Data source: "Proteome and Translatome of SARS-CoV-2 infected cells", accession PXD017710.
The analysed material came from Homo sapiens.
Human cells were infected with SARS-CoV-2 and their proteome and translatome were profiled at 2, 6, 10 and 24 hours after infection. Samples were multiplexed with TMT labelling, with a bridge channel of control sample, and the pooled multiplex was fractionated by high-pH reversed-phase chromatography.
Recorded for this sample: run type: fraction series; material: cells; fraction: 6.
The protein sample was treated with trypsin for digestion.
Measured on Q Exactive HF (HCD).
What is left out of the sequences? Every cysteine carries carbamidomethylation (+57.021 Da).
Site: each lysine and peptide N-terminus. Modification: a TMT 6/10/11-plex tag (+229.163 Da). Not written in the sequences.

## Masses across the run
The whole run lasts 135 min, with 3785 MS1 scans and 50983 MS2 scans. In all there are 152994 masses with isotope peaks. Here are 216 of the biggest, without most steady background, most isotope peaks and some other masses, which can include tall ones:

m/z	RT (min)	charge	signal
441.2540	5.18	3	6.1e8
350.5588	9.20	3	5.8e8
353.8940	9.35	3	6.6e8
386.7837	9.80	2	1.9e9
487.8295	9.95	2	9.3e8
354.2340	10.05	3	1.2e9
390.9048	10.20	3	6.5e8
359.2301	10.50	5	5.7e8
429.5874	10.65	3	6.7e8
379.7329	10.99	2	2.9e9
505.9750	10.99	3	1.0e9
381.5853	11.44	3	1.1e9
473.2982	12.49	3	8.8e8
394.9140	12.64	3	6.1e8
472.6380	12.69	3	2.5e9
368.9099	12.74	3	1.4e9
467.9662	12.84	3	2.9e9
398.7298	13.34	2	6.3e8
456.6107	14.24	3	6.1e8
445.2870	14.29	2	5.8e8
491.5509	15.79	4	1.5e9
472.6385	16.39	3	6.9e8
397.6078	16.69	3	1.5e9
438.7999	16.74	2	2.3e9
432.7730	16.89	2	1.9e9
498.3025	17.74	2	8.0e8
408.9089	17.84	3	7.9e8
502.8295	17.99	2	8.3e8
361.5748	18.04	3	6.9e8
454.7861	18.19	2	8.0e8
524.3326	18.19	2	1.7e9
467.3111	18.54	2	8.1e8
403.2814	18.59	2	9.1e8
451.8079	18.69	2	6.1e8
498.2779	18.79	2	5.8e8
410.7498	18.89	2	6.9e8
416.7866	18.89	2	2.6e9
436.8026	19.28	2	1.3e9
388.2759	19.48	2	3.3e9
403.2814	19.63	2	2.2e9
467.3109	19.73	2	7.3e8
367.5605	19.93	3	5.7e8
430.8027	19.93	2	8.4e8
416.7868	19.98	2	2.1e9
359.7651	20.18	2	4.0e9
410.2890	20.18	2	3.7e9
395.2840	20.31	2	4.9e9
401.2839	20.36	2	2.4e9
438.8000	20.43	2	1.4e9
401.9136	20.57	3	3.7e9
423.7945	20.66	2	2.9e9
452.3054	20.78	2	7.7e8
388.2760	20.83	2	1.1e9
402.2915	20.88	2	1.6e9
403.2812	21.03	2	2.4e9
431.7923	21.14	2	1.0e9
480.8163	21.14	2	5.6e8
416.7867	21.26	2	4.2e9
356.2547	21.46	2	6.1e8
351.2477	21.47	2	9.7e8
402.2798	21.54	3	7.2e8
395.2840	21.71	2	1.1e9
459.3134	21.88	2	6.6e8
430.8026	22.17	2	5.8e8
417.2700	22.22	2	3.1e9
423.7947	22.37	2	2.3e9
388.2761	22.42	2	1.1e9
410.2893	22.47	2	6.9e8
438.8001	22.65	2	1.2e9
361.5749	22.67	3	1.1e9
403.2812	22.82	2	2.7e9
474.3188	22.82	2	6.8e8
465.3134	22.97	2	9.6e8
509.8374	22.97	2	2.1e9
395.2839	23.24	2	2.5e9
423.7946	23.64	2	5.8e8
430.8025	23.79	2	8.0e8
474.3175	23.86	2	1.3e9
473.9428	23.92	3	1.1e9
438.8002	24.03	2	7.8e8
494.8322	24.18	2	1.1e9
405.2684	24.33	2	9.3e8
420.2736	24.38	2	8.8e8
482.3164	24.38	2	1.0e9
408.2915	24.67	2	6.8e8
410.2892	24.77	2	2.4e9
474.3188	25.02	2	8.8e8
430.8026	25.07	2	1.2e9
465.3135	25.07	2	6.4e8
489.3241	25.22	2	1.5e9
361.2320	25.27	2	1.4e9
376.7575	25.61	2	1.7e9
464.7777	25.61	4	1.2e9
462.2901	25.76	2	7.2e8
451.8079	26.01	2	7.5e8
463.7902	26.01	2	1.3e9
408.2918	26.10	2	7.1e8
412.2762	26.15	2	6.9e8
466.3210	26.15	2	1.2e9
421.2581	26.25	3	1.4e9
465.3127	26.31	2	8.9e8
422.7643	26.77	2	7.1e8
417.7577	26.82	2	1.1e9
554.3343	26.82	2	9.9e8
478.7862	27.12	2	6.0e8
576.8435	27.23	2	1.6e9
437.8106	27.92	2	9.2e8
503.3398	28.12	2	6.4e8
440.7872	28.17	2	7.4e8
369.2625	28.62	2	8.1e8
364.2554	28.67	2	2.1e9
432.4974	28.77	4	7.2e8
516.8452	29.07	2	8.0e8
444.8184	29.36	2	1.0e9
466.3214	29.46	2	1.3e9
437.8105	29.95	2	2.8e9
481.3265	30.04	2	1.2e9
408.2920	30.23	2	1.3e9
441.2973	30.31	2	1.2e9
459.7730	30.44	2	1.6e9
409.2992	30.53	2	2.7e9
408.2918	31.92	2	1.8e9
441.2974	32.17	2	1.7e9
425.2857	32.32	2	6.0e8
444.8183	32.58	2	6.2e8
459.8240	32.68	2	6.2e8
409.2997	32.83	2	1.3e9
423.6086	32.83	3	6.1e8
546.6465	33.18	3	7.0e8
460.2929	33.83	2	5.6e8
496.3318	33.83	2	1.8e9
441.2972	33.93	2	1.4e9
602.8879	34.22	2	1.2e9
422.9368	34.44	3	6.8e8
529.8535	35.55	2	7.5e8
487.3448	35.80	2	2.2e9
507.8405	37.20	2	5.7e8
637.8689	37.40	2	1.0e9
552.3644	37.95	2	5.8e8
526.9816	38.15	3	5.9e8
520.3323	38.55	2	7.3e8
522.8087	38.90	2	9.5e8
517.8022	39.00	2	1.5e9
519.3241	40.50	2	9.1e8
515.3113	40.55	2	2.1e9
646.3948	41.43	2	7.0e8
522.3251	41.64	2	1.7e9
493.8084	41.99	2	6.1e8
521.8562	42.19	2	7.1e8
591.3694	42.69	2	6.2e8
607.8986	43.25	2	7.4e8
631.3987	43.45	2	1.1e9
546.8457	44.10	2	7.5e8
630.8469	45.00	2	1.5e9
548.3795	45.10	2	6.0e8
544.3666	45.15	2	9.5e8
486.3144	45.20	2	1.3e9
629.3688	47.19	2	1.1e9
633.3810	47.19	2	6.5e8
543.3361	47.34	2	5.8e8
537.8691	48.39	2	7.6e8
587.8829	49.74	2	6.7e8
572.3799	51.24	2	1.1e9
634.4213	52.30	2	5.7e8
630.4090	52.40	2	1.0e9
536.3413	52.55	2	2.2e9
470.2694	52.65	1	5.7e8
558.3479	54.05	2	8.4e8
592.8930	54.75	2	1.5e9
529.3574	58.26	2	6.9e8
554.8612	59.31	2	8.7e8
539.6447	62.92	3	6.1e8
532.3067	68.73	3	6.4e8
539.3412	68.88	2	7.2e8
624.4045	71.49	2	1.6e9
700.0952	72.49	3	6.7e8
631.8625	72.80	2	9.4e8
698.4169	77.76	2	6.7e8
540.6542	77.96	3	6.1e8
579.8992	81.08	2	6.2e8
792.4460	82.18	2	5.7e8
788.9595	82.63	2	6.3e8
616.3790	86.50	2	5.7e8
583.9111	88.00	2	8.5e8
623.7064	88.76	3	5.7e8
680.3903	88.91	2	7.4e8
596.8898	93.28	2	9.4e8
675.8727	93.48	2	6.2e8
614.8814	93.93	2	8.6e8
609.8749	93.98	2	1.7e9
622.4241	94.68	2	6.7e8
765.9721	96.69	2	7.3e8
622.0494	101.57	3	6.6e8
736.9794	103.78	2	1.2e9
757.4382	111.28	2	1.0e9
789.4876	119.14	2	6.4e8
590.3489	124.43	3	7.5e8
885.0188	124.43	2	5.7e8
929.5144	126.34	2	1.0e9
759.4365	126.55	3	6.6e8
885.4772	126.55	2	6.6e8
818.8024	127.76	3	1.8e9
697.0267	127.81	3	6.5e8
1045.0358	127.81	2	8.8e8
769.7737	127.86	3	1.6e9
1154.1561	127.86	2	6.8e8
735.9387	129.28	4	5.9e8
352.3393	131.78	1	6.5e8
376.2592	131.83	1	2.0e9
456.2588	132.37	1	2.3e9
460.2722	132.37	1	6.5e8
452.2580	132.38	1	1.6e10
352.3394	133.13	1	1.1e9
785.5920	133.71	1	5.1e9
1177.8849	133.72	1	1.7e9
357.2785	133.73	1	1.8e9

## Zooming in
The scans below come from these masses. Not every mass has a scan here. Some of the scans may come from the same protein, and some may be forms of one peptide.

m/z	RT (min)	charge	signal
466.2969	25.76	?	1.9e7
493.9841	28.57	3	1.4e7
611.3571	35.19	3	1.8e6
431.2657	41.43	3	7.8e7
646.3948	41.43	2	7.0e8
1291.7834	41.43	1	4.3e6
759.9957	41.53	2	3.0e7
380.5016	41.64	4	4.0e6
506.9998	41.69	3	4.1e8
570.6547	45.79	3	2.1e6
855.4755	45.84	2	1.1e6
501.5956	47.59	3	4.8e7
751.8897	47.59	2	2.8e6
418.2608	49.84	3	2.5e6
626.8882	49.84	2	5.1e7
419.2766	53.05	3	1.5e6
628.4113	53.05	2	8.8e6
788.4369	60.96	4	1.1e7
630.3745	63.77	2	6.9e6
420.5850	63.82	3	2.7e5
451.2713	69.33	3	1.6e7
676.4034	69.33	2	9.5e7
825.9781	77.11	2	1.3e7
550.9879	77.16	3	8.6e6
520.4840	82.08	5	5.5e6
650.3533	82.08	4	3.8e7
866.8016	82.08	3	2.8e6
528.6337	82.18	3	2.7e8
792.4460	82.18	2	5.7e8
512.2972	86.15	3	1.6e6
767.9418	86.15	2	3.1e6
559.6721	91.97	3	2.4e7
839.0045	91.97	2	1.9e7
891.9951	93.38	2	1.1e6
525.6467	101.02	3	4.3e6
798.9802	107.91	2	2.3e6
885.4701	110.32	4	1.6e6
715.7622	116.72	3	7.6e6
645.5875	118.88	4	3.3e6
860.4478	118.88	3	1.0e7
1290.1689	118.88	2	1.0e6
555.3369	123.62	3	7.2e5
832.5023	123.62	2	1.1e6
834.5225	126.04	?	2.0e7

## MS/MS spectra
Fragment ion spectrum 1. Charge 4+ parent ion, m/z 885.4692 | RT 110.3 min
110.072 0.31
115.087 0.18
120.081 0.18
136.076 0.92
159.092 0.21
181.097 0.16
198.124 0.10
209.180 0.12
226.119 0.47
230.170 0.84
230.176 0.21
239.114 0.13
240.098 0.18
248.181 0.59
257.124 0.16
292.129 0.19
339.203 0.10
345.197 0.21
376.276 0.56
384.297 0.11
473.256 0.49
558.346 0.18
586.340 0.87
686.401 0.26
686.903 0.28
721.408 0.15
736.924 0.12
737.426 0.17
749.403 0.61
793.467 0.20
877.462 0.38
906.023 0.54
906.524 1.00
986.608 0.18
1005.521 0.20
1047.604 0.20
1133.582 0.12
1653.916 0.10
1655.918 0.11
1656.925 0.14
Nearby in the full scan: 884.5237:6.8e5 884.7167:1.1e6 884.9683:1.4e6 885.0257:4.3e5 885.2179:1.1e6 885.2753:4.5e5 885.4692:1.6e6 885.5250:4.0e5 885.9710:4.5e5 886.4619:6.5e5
Fragment assignments: {"120.081": "immonium F", "136.076": "immonium Y", "159.092": "immonium W", "198.124": "int. PQ-CO", "226.119": "int. PQ", "230.170": "tag ion", "257.124": "int. QQ", "292.129": "int. YQ", "339.203": "int. PQL", "345.197": "b_1", "376.276": "y_1", "473.256": "b_2", "558.346": "a_3", "586.340": "b_3", "686.401": "y_10^2+", "686.903": "y_10^2+ M+1", "721.408": "a_4", "736.924": "y_11^2+", "737.426": "y_11^2+ M+1", "749.403": "b_4", "793.467": "y_12^2+", "877.462": "b_5", "906.023": "y_14^2+", "906.524": "y_14^2+ M+1", "1005.521": "b_6", "1047.604": "y_7", "1133.582": "b_7"}
Proposed peptide: DQLYQQQYQWDPQLTPARPQGLFEK with an M+3 precursor
ID confidence: high
Other contenders: none
Protein: Protein FAM83H (FAM83H, Q6ZRV2)

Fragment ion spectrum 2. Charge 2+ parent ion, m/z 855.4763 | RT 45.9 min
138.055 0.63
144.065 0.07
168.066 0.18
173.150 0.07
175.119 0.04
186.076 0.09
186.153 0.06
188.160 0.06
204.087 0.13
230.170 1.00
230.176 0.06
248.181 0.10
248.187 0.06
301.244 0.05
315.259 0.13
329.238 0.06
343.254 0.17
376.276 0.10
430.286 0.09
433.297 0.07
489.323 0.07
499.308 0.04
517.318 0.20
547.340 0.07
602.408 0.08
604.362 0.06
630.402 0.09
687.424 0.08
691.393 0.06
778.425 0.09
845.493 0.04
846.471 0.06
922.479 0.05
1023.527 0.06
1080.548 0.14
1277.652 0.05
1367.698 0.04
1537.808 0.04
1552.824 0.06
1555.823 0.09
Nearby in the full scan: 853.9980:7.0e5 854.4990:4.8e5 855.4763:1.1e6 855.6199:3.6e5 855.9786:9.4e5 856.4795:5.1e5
Fragment assignments: {"230.170": "tag ion", "315.259": "a_1", "343.254": "b_1", "376.276": "y_1", "430.286": "b_2", "433.297": "y_2", "489.323": "a_3", "499.308": "b_3-H2O", "517.318": "b_3", "547.340": "y_3", "602.408": "a_4", "604.362": "y_4", "630.402": "b_4", "687.424": "b_5", "691.393": "y_5", "778.425": "y_6", "845.493": "b_7", "846.471": "parent-H2O^2+", "922.479": "y_8", "1023.527": "y_9", "1080.548": "y_10", "1277.652": "b_12", "1367.698": "y_13"}
Proposed peptide: LSSLGTGSSSGNGK
ID confidence: high
Other contenders: none
Protein: E2F-associated phosphoprotein (EAPP, Q56P03)

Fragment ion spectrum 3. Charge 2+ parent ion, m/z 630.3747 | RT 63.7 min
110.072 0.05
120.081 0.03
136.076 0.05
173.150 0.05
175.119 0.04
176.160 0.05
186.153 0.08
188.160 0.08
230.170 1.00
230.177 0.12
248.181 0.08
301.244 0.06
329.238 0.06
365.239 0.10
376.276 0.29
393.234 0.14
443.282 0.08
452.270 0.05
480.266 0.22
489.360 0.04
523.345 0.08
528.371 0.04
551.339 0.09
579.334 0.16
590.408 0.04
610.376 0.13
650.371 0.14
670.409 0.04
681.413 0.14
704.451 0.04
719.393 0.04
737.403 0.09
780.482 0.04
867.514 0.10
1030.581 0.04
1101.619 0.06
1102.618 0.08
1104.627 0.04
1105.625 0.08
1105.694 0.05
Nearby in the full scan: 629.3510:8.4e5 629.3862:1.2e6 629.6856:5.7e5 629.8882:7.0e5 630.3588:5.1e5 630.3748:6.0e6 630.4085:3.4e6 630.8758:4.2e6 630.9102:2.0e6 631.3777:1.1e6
Fragment assignments: {"120.081": "immonium F", "136.076": "immonium Y", "230.170": "tag ion", "365.239": "a_1", "376.276": "y_1", "393.234": "b_1", "452.270": "a_2", "480.266": "b_2", "523.345": "y_2", "551.339": "a_3", "579.334": "b_3", "610.376": "y_3", "650.371": "b_4", "681.413": "y_4", "719.393": "b_5-H2O", "737.403": "b_5", "780.482": "y_5", "867.514": "y_6"}
Proposed peptide: YSVASFK
ID confidence: high
Other contenders: none
Protein: Myogenesis-regulating glycosidase (MYORG, Q6NSJ0)

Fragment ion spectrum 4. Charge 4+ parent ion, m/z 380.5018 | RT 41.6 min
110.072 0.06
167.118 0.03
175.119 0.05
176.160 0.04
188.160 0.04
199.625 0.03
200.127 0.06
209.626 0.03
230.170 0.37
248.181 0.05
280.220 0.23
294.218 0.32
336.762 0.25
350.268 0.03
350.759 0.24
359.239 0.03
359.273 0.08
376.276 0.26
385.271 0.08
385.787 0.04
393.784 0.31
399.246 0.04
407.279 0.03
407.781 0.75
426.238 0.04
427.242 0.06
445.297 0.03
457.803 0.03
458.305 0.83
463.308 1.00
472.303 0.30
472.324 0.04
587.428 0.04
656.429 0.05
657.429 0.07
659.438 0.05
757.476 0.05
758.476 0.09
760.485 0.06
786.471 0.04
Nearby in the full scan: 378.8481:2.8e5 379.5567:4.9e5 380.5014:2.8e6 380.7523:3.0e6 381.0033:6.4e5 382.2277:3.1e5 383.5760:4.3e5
Fragment assignments: {"230.170": "tag ion", "294.218": "b_1^2+", "350.759": "b_2^2+", "376.276": "y_1", "407.781": "b_3^2+", "445.297": "y_2-H2O", "463.308": "y_2", "472.303": "b_4^2+", "587.428": "b_1"}
Proposed peptide: KLNEISK
ID confidence: high
Other contenders: none
Protein: Galectin-3 (LGALS3, P17931) (or a close relative)

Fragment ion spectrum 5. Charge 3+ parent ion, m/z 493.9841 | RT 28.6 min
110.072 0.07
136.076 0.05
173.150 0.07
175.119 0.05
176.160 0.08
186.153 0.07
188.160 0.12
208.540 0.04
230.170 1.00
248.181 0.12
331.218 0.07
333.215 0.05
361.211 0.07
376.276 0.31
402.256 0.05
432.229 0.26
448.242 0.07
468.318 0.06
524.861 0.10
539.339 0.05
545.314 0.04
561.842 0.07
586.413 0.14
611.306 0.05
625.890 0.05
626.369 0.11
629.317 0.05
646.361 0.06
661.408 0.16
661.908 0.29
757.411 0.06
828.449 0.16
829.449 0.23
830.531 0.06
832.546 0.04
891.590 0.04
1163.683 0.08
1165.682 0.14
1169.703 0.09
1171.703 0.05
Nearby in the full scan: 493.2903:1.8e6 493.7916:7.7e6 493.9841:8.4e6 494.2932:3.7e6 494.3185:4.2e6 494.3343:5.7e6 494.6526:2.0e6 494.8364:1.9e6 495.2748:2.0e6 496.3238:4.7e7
Fragment assignments: {"230.170": "tag ion", "376.276": "y_1", "432.229": "b_2", "468.318": "y_4^2+", "524.861": "y_5^2+", "545.314": "b_3", "646.361": "b_4"}
Proposed peptide: SDLTTKK
ID confidence: high
Other contenders: none
Protein: Ras-related protein Rab-1B (RAB1B, Q9H0U4) (or a close relative)

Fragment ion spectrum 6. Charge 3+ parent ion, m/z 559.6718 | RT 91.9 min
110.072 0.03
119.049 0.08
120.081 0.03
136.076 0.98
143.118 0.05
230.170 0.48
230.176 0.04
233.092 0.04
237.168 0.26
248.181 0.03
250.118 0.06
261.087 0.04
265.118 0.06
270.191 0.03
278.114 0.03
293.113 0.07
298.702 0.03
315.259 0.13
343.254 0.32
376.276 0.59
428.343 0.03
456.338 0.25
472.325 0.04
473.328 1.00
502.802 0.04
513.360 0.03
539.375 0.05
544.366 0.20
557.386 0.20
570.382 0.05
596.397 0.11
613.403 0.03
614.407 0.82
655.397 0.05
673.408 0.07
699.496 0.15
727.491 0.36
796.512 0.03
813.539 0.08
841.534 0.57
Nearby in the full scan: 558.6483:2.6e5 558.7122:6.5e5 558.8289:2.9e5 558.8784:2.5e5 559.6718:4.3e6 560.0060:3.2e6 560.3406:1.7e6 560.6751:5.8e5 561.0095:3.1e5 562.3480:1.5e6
Fragment assignments: {"136.076": "immonium Y", "230.170": "tag ion", "237.168": "y_2^2+", "250.118": "int. NY-CO", "265.118": "int. YE-CO", "278.114": "int. NY", "293.113": "int. YE", "315.259": "a_1", "343.254": "b_1", "376.276": "y_1", "428.343": "a_2", "456.338": "b_2", "473.328": "y_2", "539.375": "b_3-H2O", "544.366": "y_3", "557.386": "b_3", "596.397": "b_4-H2O", "614.407": "b_4", "655.397": "y_4-H2O", "673.408": "y_4", "699.496": "a_5", "727.491": "b_5", "813.539": "a_6", "841.534": "b_6"}
Proposed peptide: ILTGLNYEAPK
ID confidence: high
Other contenders: none
Protein: Sterol-4-alpha-carboxylate 3-dehydrogenase, decarboxylating (NSDHL, Q15738)

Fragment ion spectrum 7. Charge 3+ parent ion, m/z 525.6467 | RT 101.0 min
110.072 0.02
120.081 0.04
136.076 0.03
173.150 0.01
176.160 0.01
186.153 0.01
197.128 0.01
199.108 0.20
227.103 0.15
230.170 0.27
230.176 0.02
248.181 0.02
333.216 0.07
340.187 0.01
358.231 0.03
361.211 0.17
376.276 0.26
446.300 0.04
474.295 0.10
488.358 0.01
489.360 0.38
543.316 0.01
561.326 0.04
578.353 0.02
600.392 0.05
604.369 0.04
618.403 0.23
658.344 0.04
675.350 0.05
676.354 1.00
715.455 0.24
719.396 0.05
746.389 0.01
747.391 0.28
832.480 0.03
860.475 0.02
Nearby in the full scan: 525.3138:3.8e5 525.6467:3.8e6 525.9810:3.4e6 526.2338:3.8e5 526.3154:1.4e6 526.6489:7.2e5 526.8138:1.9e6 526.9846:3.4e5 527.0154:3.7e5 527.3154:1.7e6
Fragment assignments: {"199.108": "int. PE-CO", "227.103": "int. PE", "230.170": "tag ion", "333.216": "a_1", "340.187": "int. IPE", "358.231": "y_4^2+", "361.211": "b_1", "376.276": "y_1", "446.300": "a_2", "474.295": "b_2", "489.360": "y_2", "543.316": "b_3-H2O", "561.326": "b_3", "600.392": "y_3-H2O", "618.403": "y_3", "658.344": "b_4-H2O", "676.354": "b_4", "715.455": "y_4", "719.396": "a_5", "747.391": "b_5", "832.480": "a_6", "860.475": "b_6"}
Proposed peptide: MISDAIPELK
ID confidence: high
Other contenders: none
Protein: Malate dehydrogenase, mitochondrial (MDH2, P40926)

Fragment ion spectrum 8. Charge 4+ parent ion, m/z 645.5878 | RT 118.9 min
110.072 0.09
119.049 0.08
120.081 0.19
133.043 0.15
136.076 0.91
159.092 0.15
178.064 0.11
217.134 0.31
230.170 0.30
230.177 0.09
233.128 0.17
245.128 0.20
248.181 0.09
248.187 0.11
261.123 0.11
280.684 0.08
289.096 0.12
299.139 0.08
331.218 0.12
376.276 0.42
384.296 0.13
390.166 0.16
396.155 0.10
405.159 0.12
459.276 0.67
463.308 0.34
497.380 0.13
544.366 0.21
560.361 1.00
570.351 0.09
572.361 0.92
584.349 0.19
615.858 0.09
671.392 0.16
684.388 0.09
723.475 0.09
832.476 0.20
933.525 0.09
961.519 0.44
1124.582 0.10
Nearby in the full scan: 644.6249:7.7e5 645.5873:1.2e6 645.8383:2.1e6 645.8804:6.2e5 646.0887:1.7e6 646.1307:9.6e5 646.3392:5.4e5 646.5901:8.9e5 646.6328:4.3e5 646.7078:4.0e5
Fragment assignments: {"120.081": "immonium F", "133.043": "immonium C(cam)", "136.076": "immonium Y", "217.134": "int. PF-CO", "230.170": "tag ion", "233.128": "int. PY-CO", "245.128": "int. PF", "261.123": "int. PY", "280.684": "y_3^2+", "289.096": "int. CQ", "331.218": "b_1", "376.276": "y_1", "390.166": "int. PYE", "405.159": "int. PFC", "459.276": "b_2", "463.308": "y_2", "544.366": "a_3", "560.361": "y_3", "572.361": "b_3", "671.392": "y_4-NH3", "832.476": "b_5", "933.525": "a_6", "961.519": "b_6", "1124.582": "b_7"}
Proposed peptide: TQLPYEYYSLPFCQPSK
ID confidence: high
Other contenders: none
Protein: Transmembrane 9 superfamily member 4 (TM9SF4, Q92544)

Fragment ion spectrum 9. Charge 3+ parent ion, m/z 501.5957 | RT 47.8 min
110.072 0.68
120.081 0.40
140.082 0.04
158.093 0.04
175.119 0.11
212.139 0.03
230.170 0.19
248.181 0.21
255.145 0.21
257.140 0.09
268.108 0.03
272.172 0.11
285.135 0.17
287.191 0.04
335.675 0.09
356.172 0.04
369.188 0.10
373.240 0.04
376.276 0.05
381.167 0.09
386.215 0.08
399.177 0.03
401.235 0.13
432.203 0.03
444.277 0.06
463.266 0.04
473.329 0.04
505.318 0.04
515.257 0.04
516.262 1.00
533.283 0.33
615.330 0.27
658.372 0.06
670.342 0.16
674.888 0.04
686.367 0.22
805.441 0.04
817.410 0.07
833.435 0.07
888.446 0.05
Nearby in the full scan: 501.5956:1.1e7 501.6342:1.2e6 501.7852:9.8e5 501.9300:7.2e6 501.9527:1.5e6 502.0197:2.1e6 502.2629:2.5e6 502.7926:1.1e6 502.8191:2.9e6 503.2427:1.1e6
Fragment assignments: {"110.072": "immonium H", "120.081": "immonium F", "158.093": "y_1-NH3", "175.119": "y_1", "230.170": "tag ion", "255.145": "y_2-NH3", "257.140": "int. FH-CO", "272.172": "y_2", "285.135": "int. FH", "287.191": "b_1", "335.675": "y_5^2+", "356.172": "int. AFH", "369.188": "y_3-NH3", "373.240": "a_2", "386.215": "y_3", "399.177": "int. HFN", "401.235": "b_2", "432.203": "int. FHF", "516.262": "b_3", "533.283": "y_4", "615.330": "b_4", "658.372": "a_5", "670.342": "y_5", "686.367": "b_5", "805.441": "a_6", "817.410": "y_6", "833.435": "b_6", "888.446": "y_7"}
Proposed peptide: GNDVAFHFNPR
ID confidence: high
Other contenders: none
Protein: Galectin-3 (LGALS3, P17931)

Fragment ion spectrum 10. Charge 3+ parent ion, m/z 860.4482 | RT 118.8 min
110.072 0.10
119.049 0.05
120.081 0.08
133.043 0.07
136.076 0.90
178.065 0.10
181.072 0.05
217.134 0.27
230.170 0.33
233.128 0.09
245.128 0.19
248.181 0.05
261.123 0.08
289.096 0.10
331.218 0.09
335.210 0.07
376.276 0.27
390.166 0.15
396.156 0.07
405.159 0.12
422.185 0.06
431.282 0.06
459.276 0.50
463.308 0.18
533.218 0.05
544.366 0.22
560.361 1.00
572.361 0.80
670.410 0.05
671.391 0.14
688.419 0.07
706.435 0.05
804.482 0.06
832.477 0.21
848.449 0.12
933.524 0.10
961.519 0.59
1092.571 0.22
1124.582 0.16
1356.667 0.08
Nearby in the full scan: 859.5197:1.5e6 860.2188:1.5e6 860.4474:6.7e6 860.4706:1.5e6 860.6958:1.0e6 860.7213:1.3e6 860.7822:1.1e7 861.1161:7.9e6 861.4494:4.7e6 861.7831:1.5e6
The same neutral mass as scan 8, at another charge and at about the same time. Shared peaks include scan 8's b_2, b_3, b_5, b_6, b_7, y_1, y_2 and y_3.
Fragment assignments: {"120.081": "immonium F", "133.043": "immonium C(cam)", "136.076": "immonium Y", "217.134": "int. PF-CO", "230.170": "tag ion", "233.128": "int. PY-CO", "245.128": "int. PF", "261.123": "int. PY", "289.096": "int. CQ", "331.218": "b_1", "376.276": "y_1", "390.166": "int. PYE", "405.159": "int. PFC", "431.282": "a_2", "459.276": "b_2", "463.308": "y_2", "533.218": "int. PFCQ", "544.366": "a_3", "560.361": "y_3", "572.361": "b_3", "670.410": "y_4-H2O", "671.391": "y_4-NH3", "688.419": "y_4", "804.482": "a_5", "832.477": "b_5", "848.449": "y_5", "933.524": "a_6", "961.519": "b_6", "1092.571": "y_7", "1124.582": "b_7", "1356.667": "b_9-H2O"}
Proposed peptide: TQLPYEYYSLPFCQPSK
ID confidence: high
Other contenders: none
Protein: Transmembrane 9 superfamily member 4 (TM9SF4, Q92544)

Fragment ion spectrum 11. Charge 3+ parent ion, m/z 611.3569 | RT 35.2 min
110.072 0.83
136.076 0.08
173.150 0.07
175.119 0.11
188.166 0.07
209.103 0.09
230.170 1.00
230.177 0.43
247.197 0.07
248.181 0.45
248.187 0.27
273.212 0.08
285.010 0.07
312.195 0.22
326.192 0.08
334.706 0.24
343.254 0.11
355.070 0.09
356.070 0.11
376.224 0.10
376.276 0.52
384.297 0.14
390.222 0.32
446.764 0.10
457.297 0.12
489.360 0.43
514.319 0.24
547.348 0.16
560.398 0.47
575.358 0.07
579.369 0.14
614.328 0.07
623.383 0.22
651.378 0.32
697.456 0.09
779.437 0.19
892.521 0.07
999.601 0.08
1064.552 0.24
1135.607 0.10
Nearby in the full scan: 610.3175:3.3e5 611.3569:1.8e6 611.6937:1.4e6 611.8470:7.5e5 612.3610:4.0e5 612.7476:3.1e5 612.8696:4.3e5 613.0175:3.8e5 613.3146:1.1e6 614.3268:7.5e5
Fragment assignments: {"110.072": "immonium H", "209.103": "int. HA", "230.170": "tag ion", "326.192": "b_4^2+", "343.254": "b_1", "376.276": "y_1", "390.222": "b_5^2+", "446.764": "b_6^2+", "457.297": "b_2", "489.360": "y_2", "514.319": "b_3", "560.398": "y_3", "623.383": "a_4", "651.378": "b_4", "697.456": "y_4", "779.437": "b_5", "892.521": "b_6", "1135.607": "b_8"}
Proposed peptide: LNGHQLENHALK
ID confidence: high
Other contenders: none
Protein: Insulin-like growth factor 2 mRNA-binding protein 1 (IGF2BP1, Q9NZI8)

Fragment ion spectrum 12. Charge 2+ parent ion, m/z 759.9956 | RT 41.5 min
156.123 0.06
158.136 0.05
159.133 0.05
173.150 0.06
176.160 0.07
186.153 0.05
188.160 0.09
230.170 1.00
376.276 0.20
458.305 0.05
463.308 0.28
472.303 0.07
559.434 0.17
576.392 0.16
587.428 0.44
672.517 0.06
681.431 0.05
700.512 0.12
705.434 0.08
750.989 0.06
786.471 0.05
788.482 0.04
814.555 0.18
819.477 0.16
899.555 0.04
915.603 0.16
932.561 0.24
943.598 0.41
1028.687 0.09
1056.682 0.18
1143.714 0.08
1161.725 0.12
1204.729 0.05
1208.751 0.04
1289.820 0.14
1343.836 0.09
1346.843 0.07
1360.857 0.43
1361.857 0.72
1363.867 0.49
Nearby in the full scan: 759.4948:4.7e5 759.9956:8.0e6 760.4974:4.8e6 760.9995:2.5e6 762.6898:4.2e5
Same neutral mass as scan 4, in a different charge state and at about the same time. Shared peaks include that scan's b_1, b_4^2+, y_1 and y_2.
Fragment assignments: {"230.170": "tag ion", "376.276": "y_1", "463.308": "y_2", "472.303": "b_4^2+", "559.434": "a_1", "576.392": "y_3", "587.428": "b_1", "672.517": "a_2", "700.512": "b_2", "705.434": "y_4", "750.989": "parent-H2O^2+", "814.555": "b_3", "819.477": "y_5", "915.603": "a_4", "932.561": "y_6", "943.598": "b_4", "1028.687": "a_5", "1056.682": "b_5", "1143.714": "b_6"}
Proposed peptide: KLNEISK
ID confidence: high
Other contenders: none
Protein: Galectin-3 (LGALS3, P17931) (or a close relative)

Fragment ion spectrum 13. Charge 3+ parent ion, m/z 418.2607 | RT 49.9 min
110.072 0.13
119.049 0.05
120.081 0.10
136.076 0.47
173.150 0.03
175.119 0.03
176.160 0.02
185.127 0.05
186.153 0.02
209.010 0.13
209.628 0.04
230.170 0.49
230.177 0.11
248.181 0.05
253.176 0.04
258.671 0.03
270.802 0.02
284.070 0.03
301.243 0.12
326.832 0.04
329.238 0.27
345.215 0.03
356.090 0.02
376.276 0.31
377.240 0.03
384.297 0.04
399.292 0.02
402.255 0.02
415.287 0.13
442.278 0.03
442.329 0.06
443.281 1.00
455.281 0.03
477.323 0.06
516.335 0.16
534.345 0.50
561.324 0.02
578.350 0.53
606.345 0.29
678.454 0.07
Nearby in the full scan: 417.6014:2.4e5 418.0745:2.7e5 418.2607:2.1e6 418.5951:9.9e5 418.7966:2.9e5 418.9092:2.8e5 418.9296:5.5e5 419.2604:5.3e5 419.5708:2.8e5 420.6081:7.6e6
Fragment assignments: {"136.076": "immonium Y", "230.170": "tag ion", "258.671": "y_3-H2O^2+", "301.243": "a_1", "329.238": "b_1", "376.276": "y_1", "415.287": "a_2", "443.281": "b_2", "477.323": "y_2", "516.335": "y_3-H2O", "534.345": "y_3", "578.350": "a_3", "606.345": "b_3"}
Proposed peptide: VNYIGTK
ID confidence: high
Other contenders: none
Protein: Sterol-4-alpha-carboxylate 3-dehydrogenase, decarboxylating (NSDHL, Q15738)

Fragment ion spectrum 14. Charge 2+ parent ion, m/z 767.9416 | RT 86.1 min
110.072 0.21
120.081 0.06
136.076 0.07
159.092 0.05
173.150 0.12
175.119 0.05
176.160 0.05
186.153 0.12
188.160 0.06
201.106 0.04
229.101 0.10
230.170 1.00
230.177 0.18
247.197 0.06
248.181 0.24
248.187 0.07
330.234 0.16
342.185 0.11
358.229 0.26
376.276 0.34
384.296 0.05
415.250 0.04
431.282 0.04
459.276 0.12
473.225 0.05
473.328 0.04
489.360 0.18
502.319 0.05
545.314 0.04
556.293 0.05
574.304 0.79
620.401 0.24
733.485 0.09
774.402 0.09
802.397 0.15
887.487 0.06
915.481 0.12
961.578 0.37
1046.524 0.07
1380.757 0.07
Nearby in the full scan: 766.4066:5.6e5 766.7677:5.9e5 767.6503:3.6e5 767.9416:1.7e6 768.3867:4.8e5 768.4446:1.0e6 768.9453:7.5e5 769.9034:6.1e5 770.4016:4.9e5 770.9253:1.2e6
Fragment assignments: {"201.106": "int. PM-CO", "229.101": "int. PM", "230.170": "tag ion", "330.234": "a_1", "342.185": "int. PMI", "358.229": "b_1", "376.276": "y_1", "431.282": "a_2", "459.276": "b_2", "473.225": "int. PMIM", "489.360": "y_2", "556.293": "b_3-H2O", "574.304": "b_3", "620.401": "y_3", "733.485": "y_4", "774.402": "a_5", "802.397": "b_5", "887.487": "a_6", "915.481": "b_6", "961.578": "y_6", "1046.524": "b_7"}
Proposed peptide: QTDPMIMLK
ID confidence: high
Other contenders: none
Protein: WD40 repeat-containing protein SMU1 (SMU1, Q2TAY7)

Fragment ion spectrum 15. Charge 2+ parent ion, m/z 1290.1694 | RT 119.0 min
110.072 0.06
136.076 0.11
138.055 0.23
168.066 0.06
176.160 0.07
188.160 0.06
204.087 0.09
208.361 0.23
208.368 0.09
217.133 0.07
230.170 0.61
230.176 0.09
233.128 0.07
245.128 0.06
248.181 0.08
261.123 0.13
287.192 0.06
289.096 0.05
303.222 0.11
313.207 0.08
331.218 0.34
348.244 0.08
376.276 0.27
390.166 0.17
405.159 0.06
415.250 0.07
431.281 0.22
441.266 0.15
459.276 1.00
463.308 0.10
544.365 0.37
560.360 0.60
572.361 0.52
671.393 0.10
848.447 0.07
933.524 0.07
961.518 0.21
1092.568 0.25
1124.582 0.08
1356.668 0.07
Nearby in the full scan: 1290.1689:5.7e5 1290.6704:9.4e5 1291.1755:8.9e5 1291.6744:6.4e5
Same neutral mass as scan 10, in a different charge state and at about the same time. Recurring here: that scan's b_3, b_6, b_7, y_1, y_2, y_3, y_5 and y_7.
Fragment assignments: {"136.076": "immonium Y", "217.133": "int. PF-CO", "230.170": "tag ion", "233.128": "int. PY-CO", "245.128": "int. PF", "261.123": "int. PY", "289.096": "int. CQ", "303.222": "a_1", "331.218": "b_1", "376.276": "y_1", "390.166": "int. PYE", "405.159": "int. PFC", "431.281": "a_2", "441.266": "b_2-H2O", "459.276": "b_2", "463.308": "y_2", "544.365": "a_3", "560.360": "y_3", "572.361": "b_3", "671.393": "y_4-NH3", "848.447": "y_5", "933.524": "a_6", "961.518": "b_6", "1092.568": "y_7", "1124.582": "b_7", "1356.668": "b_9-H2O"}
Proposed peptide: TQLPYEYYSLPFCQPSK
ID confidence: high
Other contenders: none
Protein: Transmembrane 9 superfamily member 4 (TM9SF4, Q92544)

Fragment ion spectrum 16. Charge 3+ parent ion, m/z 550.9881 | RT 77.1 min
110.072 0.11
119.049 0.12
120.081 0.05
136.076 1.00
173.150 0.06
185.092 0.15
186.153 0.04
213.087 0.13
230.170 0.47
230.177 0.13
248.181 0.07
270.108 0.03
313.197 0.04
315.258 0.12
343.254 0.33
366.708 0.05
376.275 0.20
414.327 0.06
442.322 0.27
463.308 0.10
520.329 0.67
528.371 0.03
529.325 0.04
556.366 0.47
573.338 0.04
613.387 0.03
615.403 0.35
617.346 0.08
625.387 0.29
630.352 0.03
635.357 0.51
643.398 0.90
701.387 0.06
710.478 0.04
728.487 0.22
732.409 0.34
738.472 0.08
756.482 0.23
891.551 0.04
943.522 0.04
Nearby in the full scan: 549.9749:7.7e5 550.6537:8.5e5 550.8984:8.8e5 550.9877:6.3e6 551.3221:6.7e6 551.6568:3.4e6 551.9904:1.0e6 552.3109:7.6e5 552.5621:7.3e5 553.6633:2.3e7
Fragment assignments: {"136.076": "immonium Y", "185.092": "int. PD-CO", "213.087": "int. PD", "230.170": "tag ion", "270.108": "int. PDG", "315.258": "a_1", "343.254": "b_1", "366.708": "y_5^2+", "376.275": "y_1", "414.327": "a_2", "442.322": "b_2", "463.308": "y_2", "520.329": "y_3", "528.371": "a_3", "556.366": "b_3", "615.403": "a_4", "617.346": "y_4-H2O", "625.387": "b_4-H2O", "635.357": "y_4", "643.398": "b_4", "728.487": "a_5", "732.409": "y_5", "738.472": "b_5-H2O", "756.482": "b_5"}
Proposed peptide: LVNSLYPDGSK
ID confidence: high
Other contenders: none
Protein: Transgelin (TAGLN, Q01995)

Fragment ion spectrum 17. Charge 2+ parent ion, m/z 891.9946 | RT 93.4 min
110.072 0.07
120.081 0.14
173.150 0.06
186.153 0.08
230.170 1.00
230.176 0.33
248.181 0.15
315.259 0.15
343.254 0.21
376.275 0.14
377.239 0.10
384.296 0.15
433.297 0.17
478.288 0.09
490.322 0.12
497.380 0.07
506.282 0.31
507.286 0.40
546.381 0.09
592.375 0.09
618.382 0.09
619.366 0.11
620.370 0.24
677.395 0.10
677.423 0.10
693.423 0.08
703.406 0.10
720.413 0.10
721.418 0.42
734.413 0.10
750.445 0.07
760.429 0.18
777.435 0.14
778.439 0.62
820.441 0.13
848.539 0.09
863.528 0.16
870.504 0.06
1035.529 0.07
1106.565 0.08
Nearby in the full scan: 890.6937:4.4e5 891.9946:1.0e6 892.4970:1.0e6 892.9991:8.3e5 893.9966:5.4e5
Fragment assignments: {"120.081": "immonium F", "230.170": "tag ion", "315.259": "a_1", "343.254": "b_1", "376.275": "y_1", "433.297": "y_2", "490.322": "b_2", "546.381": "y_3", "618.382": "b_3", "677.423": "y_4", "820.441": "b_5", "1035.529": "b_7", "1106.565": "b_8"}
Proposed peptide: LFQSDTNAMLGK
ID confidence: high
Other contenders: none
Protein: YEATS domain-containing protein 4 (YEATS4, O95619)

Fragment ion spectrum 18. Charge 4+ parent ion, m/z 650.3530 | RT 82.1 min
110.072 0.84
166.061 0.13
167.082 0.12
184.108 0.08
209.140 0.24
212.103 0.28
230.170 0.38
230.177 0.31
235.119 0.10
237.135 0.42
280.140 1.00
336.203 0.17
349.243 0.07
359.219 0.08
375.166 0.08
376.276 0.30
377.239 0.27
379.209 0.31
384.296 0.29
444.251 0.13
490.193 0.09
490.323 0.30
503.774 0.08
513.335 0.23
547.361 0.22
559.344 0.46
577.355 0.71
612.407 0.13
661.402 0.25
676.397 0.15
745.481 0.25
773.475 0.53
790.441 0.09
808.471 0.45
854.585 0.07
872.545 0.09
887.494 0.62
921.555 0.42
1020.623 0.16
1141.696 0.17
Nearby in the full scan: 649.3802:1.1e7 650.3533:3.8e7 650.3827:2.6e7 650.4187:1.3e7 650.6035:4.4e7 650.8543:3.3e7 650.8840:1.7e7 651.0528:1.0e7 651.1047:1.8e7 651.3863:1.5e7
Fragment assignments: {"110.072": "immonium H", "184.108": "int. PN-CO", "209.140": "int. VH-CO", "212.103": "int. PN", "230.170": "tag ion", "235.119": "int. HP", "237.135": "int. VH", "349.243": "a_1", "375.166": "int. PNY", "376.276": "y_1", "377.239": "b_1", "444.251": "y_5^2+", "490.193": "int. PNYD", "490.323": "b_2", "513.335": "y_2", "559.344": "b_3-H2O", "577.355": "b_3", "676.397": "y_3", "745.481": "a_5", "773.475": "b_5", "790.441": "y_4", "872.545": "b_6", "887.494": "y_5"}
Proposed peptide: FLSPVVPNYDNVHPNYHK
ID confidence: high
Other contenders: none
Protein: Eukaryotic translation initiation factor 3 subunit L (EIF3L, Q9Y262)

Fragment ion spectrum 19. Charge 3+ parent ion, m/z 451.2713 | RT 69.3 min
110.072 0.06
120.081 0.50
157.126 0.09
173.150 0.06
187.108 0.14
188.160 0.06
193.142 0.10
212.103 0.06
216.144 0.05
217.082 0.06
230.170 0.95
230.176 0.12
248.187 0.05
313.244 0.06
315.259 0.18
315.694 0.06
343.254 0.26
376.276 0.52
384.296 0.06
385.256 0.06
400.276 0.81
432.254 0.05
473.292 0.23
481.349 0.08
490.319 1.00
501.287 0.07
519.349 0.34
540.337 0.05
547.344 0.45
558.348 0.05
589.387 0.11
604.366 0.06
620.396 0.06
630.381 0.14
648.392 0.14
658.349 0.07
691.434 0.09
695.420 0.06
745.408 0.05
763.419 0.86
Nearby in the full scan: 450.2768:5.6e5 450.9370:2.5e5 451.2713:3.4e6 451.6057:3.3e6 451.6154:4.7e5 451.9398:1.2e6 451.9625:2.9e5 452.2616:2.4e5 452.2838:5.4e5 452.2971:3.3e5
Fragment assignments: {"120.081": "immonium F", "217.082": "int. TD", "230.170": "tag ion", "315.259": "a_1", "343.254": "b_1", "376.276": "y_1", "400.276": "b_2", "473.292": "y_2-NH3", "490.319": "y_2", "519.349": "a_3", "547.344": "b_3", "589.387": "y_3", "620.396": "a_4", "630.381": "b_4-H2O", "648.392": "b_4", "745.408": "b_5-H2O", "763.419": "b_5"}
Proposed peptide: LGFTDVNK
ID confidence: high
Other contenders: none
Protein: Transmembrane 9 superfamily member 4 (TM9SF4, Q92544)

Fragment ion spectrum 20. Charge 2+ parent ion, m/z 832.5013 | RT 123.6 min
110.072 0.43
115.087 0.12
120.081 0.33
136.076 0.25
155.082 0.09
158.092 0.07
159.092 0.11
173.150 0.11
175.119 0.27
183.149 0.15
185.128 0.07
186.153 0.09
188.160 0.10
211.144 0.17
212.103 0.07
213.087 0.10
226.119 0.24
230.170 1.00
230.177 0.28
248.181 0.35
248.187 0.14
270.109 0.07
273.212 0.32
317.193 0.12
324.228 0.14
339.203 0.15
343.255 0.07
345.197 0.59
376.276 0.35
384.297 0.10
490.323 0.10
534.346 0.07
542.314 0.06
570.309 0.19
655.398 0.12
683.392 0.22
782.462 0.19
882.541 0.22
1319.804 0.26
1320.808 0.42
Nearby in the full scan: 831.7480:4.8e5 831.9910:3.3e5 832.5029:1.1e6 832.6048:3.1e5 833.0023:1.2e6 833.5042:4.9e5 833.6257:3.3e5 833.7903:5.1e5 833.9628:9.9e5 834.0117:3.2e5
Fragment assignments: {"158.092": "y_1-NH3", "175.119": "y_1", "230.170": "tag ion", "317.193": "y_3", "324.228": "int. PIL", "339.203": "int. PQL", "345.197": "b_1", "542.314": "a_3", "570.309": "b_3", "655.398": "a_4", "683.392": "b_4", "782.462": "b_5", "882.541": "y_8", "1319.804": "y_12", "1320.808": "y_12 M+1"}
Proposed peptide: DPQLVPILIEAAR
ID confidence: high
Other contenders: none
Protein: Sterol-4-alpha-carboxylate 3-dehydrogenase, decarboxylating (NSDHL, Q15738)

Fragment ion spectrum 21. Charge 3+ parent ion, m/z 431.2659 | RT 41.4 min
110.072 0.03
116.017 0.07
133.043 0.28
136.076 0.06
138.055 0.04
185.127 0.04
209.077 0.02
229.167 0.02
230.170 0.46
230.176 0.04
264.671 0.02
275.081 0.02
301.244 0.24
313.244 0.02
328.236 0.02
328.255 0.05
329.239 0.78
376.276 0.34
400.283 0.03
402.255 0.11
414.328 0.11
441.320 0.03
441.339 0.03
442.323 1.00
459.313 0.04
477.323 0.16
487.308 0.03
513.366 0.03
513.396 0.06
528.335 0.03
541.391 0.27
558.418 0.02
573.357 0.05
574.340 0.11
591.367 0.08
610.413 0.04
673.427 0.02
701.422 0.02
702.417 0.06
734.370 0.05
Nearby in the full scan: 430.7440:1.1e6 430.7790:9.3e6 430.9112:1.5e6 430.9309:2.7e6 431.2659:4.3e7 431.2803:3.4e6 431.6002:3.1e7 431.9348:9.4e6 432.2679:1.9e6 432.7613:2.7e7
Fragment assignments: {"133.043": "immonium C(cam)", "230.170": "tag ion", "275.081": "int. CN", "301.244": "a_1", "329.239": "b_1", "376.276": "y_1", "414.328": "a_2", "442.323": "b_2", "459.313": "y_2-H2O", "477.323": "y_2", "513.396": "a_3", "541.391": "b_3", "573.357": "y_3-H2O", "574.340": "y_3-NH3", "591.367": "y_3", "673.427": "a_4", "701.422": "b_4", "734.370": "y_4-NH3"}
Proposed peptide: VIVCNTK
ID confidence: high
Other contenders: none
Protein: Galectin-3 (LGALS3, P17931)

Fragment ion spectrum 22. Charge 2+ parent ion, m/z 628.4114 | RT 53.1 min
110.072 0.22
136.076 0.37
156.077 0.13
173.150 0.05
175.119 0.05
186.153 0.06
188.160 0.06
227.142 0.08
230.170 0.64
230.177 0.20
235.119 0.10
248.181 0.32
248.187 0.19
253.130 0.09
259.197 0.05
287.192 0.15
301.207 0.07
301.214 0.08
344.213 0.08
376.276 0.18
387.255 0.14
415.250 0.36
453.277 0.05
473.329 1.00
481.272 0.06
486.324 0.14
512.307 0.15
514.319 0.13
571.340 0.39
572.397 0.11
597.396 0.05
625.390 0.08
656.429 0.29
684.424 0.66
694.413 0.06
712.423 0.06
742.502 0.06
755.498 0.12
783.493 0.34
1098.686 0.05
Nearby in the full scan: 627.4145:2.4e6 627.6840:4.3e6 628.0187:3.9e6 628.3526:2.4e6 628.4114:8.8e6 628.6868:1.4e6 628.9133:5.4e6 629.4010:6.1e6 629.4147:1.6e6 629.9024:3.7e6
Fragment assignments: {"230.170": "tag ion", "259.197": "a_1", "287.192": "b_1", "376.276": "y_1", "387.255": "a_2", "415.250": "b_2", "473.329": "y_2", "486.324": "a_3", "514.319": "b_3", "571.340": "b_4", "572.397": "y_3", "656.429": "a_5", "684.424": "b_5", "742.502": "y_5", "755.498": "a_6", "783.493": "b_6"}
Proposed peptide: GQVGLVPK
ID confidence: high
Other contenders: none
Protein: Cytoplasmic protein NCK2 (NCK2, O43639)

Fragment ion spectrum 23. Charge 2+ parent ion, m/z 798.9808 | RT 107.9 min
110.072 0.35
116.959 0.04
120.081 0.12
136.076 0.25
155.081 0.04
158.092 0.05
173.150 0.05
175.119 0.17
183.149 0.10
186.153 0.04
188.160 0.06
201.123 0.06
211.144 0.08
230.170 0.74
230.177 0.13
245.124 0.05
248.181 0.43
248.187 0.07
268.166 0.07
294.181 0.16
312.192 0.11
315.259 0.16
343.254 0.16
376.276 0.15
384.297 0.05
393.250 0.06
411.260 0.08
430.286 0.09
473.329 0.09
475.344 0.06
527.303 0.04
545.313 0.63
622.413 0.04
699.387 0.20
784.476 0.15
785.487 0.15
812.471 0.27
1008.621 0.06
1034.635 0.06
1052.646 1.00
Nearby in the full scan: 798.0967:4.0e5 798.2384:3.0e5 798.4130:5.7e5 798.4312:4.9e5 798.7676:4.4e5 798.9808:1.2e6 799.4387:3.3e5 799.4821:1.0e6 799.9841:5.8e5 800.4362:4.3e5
Fragment assignments: {"155.081": "int. PG", "158.092": "y_1-NH3", "175.119": "y_1", "183.149": "int. IP-CO", "201.123": "int. TV", "211.144": "int. IP", "230.170": "tag ion", "245.124": "y_2-NH3", "268.166": "int. PGI", "294.181": "int. PIT-H2O", "312.192": "int. PIT", "315.259": "a_1", "343.254": "b_1", "393.250": "y_7^2+", "411.260": "int. PITV", "430.286": "b_2", "527.303": "b_3-H2O", "545.313": "b_3", "699.387": "b_5", "784.476": "a_6", "785.487": "y_7", "812.471": "b_6", "1034.635": "y_10-H2O", "1052.646": "y_10"}
Proposed peptide: LSDPGIPITVLSR
ID confidence: high
Other contenders: none
Protein: Tyrosine-protein kinase JAK1 (JAK1, P23458)

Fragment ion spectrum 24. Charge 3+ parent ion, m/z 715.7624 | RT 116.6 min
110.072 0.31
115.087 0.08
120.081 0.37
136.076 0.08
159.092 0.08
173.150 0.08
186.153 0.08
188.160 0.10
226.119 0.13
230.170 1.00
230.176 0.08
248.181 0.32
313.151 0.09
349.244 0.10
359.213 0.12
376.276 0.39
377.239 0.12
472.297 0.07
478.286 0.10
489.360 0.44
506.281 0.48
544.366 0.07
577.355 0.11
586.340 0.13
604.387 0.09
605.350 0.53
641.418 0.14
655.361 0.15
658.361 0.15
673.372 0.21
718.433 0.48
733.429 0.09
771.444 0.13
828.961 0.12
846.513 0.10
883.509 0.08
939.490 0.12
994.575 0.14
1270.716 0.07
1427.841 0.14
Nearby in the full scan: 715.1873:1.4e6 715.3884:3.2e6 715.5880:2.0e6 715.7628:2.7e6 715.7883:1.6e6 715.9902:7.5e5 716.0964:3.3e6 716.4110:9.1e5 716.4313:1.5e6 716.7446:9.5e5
Fragment assignments: {"120.081": "immonium F", "226.119": "int. PQ", "230.170": "tag ion", "313.151": "int. PQS", "349.244": "a_1", "376.276": "y_1", "377.239": "b_1", "478.286": "a_2", "489.360": "y_2", "506.281": "b_2", "577.355": "a_3", "604.387": "y_3", "605.350": "b_3", "718.433": "b_4", "733.429": "y_4", "771.444": "b_11^2+", "828.961": "b_12^2+", "846.513": "y_5", "1427.841": "y_10"}
Proposed peptide: FEVIPQSIRLEDLK
ID confidence: high
Other contenders: none
Protein: Transmembrane 9 superfamily member 4 (TM9SF4, Q92544)

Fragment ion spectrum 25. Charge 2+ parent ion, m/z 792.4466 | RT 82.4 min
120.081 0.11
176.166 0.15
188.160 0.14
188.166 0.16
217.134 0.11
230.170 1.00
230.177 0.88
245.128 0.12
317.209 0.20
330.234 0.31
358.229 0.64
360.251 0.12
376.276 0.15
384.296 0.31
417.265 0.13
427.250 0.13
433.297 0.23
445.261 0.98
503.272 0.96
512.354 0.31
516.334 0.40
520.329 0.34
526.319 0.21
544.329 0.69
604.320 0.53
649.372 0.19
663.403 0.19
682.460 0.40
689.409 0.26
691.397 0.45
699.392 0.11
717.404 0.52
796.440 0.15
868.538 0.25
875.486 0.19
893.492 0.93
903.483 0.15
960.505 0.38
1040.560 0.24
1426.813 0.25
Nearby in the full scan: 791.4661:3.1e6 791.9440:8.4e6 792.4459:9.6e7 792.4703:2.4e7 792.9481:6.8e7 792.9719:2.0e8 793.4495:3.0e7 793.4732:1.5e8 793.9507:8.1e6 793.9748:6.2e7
Fragment assignments: {"120.081": "immonium F", "217.134": "int. FP-CO", "230.170": "tag ion", "245.128": "int. FP", "330.234": "a_1", "358.229": "b_1", "376.276": "y_1", "417.265": "a_2", "427.250": "b_2-H2O", "433.297": "y_2", "445.261": "b_2", "516.334": "a_3", "520.329": "y_3", "526.319": "b_3-H2O", "544.329": "b_3", "649.372": "y_4", "663.403": "a_4", "691.397": "b_4", "796.440": "y_5", "875.486": "y_6-H2O", "893.492": "y_6", "1040.560": "y_7"}
Proposed peptide: QSVFPFESGK
ID confidence: high
Other contenders: none
Protein: Galectin-3 (LGALS3, P17931)

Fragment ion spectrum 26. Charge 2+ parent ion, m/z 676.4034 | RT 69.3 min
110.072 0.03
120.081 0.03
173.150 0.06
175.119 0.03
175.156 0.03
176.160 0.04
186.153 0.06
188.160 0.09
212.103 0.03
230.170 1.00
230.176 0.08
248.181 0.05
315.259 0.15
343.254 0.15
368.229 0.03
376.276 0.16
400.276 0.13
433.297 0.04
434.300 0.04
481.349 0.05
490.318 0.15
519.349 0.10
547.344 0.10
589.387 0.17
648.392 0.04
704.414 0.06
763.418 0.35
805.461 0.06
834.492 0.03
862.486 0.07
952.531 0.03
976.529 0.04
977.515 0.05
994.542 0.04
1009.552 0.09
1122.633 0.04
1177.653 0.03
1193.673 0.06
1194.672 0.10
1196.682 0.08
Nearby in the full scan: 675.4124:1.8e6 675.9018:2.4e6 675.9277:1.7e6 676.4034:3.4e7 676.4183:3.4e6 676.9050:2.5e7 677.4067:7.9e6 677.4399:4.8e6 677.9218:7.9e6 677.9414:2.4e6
Same neutral mass as scan 19, at another charge and at about the same time. Shared peaks include that scan's b_1, b_2, b_3, b_4, b_5, y_1, y_2 and y_3.
Fragment assignments: {"120.081": "immonium F", "230.170": "tag ion", "315.259": "a_1", "343.254": "b_1", "376.276": "y_1", "400.276": "b_2", "490.318": "y_2", "519.349": "a_3", "547.344": "b_3", "589.387": "y_3", "648.392": "b_4", "704.414": "y_4", "763.418": "b_5", "805.461": "y_5", "834.492": "a_6", "862.486": "b_6", "952.531": "y_6", "976.529": "b_7", "1009.552": "y_7"}
Proposed peptide: LGFTDVNK
ID confidence: high
Other contenders: none
Protein: Transmembrane 9 superfamily member 4 (TM9SF4, Q92544)

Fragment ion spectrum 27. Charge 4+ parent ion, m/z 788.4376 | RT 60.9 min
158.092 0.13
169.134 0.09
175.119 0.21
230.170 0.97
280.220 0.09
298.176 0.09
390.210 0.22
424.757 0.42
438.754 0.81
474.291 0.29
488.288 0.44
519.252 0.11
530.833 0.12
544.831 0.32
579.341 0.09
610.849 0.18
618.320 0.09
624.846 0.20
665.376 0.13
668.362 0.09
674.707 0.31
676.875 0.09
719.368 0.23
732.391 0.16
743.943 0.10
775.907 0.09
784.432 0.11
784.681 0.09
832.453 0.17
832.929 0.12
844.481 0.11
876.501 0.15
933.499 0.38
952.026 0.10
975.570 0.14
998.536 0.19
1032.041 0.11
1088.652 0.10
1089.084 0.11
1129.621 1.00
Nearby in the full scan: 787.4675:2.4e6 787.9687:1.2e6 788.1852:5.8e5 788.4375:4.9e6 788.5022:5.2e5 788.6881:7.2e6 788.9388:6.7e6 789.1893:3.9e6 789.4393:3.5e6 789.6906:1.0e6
Fragment assignments: {"158.092": "y_1-NH3", "175.119": "y_1", "230.170": "tag ion", "298.176": "int. PVT", "390.210": "y_3", "438.754": "b_3^2+", "488.288": "b_4^2+", "519.252": "y_4", "544.831": "b_5^2+", "618.320": "y_5", "624.846": "b_6^2+", "668.362": "b_7^2+", "674.707": "b_11^3+", "719.368": "y_6", "732.391": "b_8^2+", "743.943": "y_11^2+", "775.907": "b_9^2+", "832.453": "y_7", "832.929": "b_10^2+", "844.481": "y_13^2+", "876.501": "b_3", "933.499": "y_8", "952.026": "y_15^2+", "975.570": "b_4", "1032.041": "y_16^2+", "1088.652": "b_5", "1129.621": "y_10"}
Proposed peptide: KCEVLCSQSNKPVTLTVEQSR
ID confidence: high
Other contenders: none
Protein: Transmembrane 9 superfamily member 4 (TM9SF4, Q92544)

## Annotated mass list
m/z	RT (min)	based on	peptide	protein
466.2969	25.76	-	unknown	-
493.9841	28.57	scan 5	SDLTTKK	RAB1B (or a close relative)
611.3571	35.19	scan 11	LNGHQLENHALK	IGF2BP1
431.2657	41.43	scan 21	VIVCNTK	LGALS3
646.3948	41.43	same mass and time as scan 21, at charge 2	VIVCNTK	LGALS3
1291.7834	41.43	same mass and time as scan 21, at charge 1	VIVCNTK	LGALS3
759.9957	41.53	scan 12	KLNEISK	LGALS3 (or a close relative)
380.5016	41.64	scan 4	KLNEISK	LGALS3 (or a close relative)
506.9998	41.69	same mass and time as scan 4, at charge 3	KLNEISK	LGALS3 (or a close relative)
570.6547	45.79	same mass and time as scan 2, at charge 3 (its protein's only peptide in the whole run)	LSSLGTGSSSGNGK	EAPP (rests on one peptide)
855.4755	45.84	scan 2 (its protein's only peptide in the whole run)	LSSLGTGSSSGNGK	EAPP (rests on one peptide)
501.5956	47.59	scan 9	GNDVAFHFNPR	LGALS3
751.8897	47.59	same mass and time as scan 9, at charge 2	GNDVAFHFNPR	LGALS3
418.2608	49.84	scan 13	VNYIGTK	NSDHL
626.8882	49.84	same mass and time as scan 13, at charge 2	VNYIGTK	NSDHL
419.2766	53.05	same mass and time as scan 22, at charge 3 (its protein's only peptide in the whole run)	GQVGLVPK	NCK2 (rests on one peptide)
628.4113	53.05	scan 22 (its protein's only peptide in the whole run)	GQVGLVPK	NCK2 (rests on one peptide)
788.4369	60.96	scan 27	KCEVLCSQSNKPVTLTVEQSR	TM9SF4
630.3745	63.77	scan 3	YSVASFK	MYORG
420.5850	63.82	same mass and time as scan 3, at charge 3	YSVASFK	MYORG
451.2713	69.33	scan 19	LGFTDVNK	TM9SF4
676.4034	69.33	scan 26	LGFTDVNK	TM9SF4
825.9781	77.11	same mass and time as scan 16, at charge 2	LVNSLYPDGSK	TAGLN
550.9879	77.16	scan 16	LVNSLYPDGSK	TAGLN
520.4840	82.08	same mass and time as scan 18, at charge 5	FLSPVVPNYDNVHPNYHK	EIF3L
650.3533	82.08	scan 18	FLSPVVPNYDNVHPNYHK	EIF3L
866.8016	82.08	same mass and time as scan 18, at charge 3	FLSPVVPNYDNVHPNYHK	EIF3L
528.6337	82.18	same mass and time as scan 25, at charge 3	QSVFPFESGK	LGALS3
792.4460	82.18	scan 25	QSVFPFESGK	LGALS3
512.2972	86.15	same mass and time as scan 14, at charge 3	QTDPMIMLK	SMU1
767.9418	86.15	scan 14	QTDPMIMLK	SMU1
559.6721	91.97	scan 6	ILTGLNYEAPK	NSDHL
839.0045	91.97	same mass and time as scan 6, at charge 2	ILTGLNYEAPK	NSDHL
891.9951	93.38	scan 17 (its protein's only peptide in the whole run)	LFQSDTNAMLGK	YEATS4 (rests on one peptide)
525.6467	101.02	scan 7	MISDAIPELK	MDH2
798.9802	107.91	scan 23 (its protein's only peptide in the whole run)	LSDPGIPITVLSR	JAK1 (rests on one peptide)
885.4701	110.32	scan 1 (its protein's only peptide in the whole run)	DQLYQQQYQWDPQLTPARPQGLFEK with an M+3 precursor	FAM83H (rests on one peptide)
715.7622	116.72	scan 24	FEVIPQSIRLEDLK	TM9SF4
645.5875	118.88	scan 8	TQLPYEYYSLPFCQPSK	TM9SF4
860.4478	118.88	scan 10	TQLPYEYYSLPFCQPSK	TM9SF4
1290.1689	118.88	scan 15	TQLPYEYYSLPFCQPSK	TM9SF4
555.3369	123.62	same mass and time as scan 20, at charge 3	DPQLVPILIEAAR	NSDHL
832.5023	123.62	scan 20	DPQLVPILIEAAR	NSDHL
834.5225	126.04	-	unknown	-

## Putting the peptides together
- Scans 4, 9, 12, 21 and 25: 4 peptides of Galectin-3 (LGALS3, P17931). These scans cover residues 152-162, 170-176, 187-196 and 227-233 of its 250 residues. 1 of the peptides could also come from a close relative.
- Scans 6, 13 and 20: 3 peptides of Sterol-4-alpha-carboxylate 3-dehydrogenase, decarboxylating (NSDHL, Q15738). These scans cover residues 120-126, 208-220 and 282-292 of its 373 residues.
- Scans 8, 10, 15, 19, 24, 26 and 27: 4 peptides of Transmembrane 9 superfamily member 4 (TM9SF4, Q92544). These scans cover residues 52-68, 99-119, 169-176 and 207-220 of its 642 residues.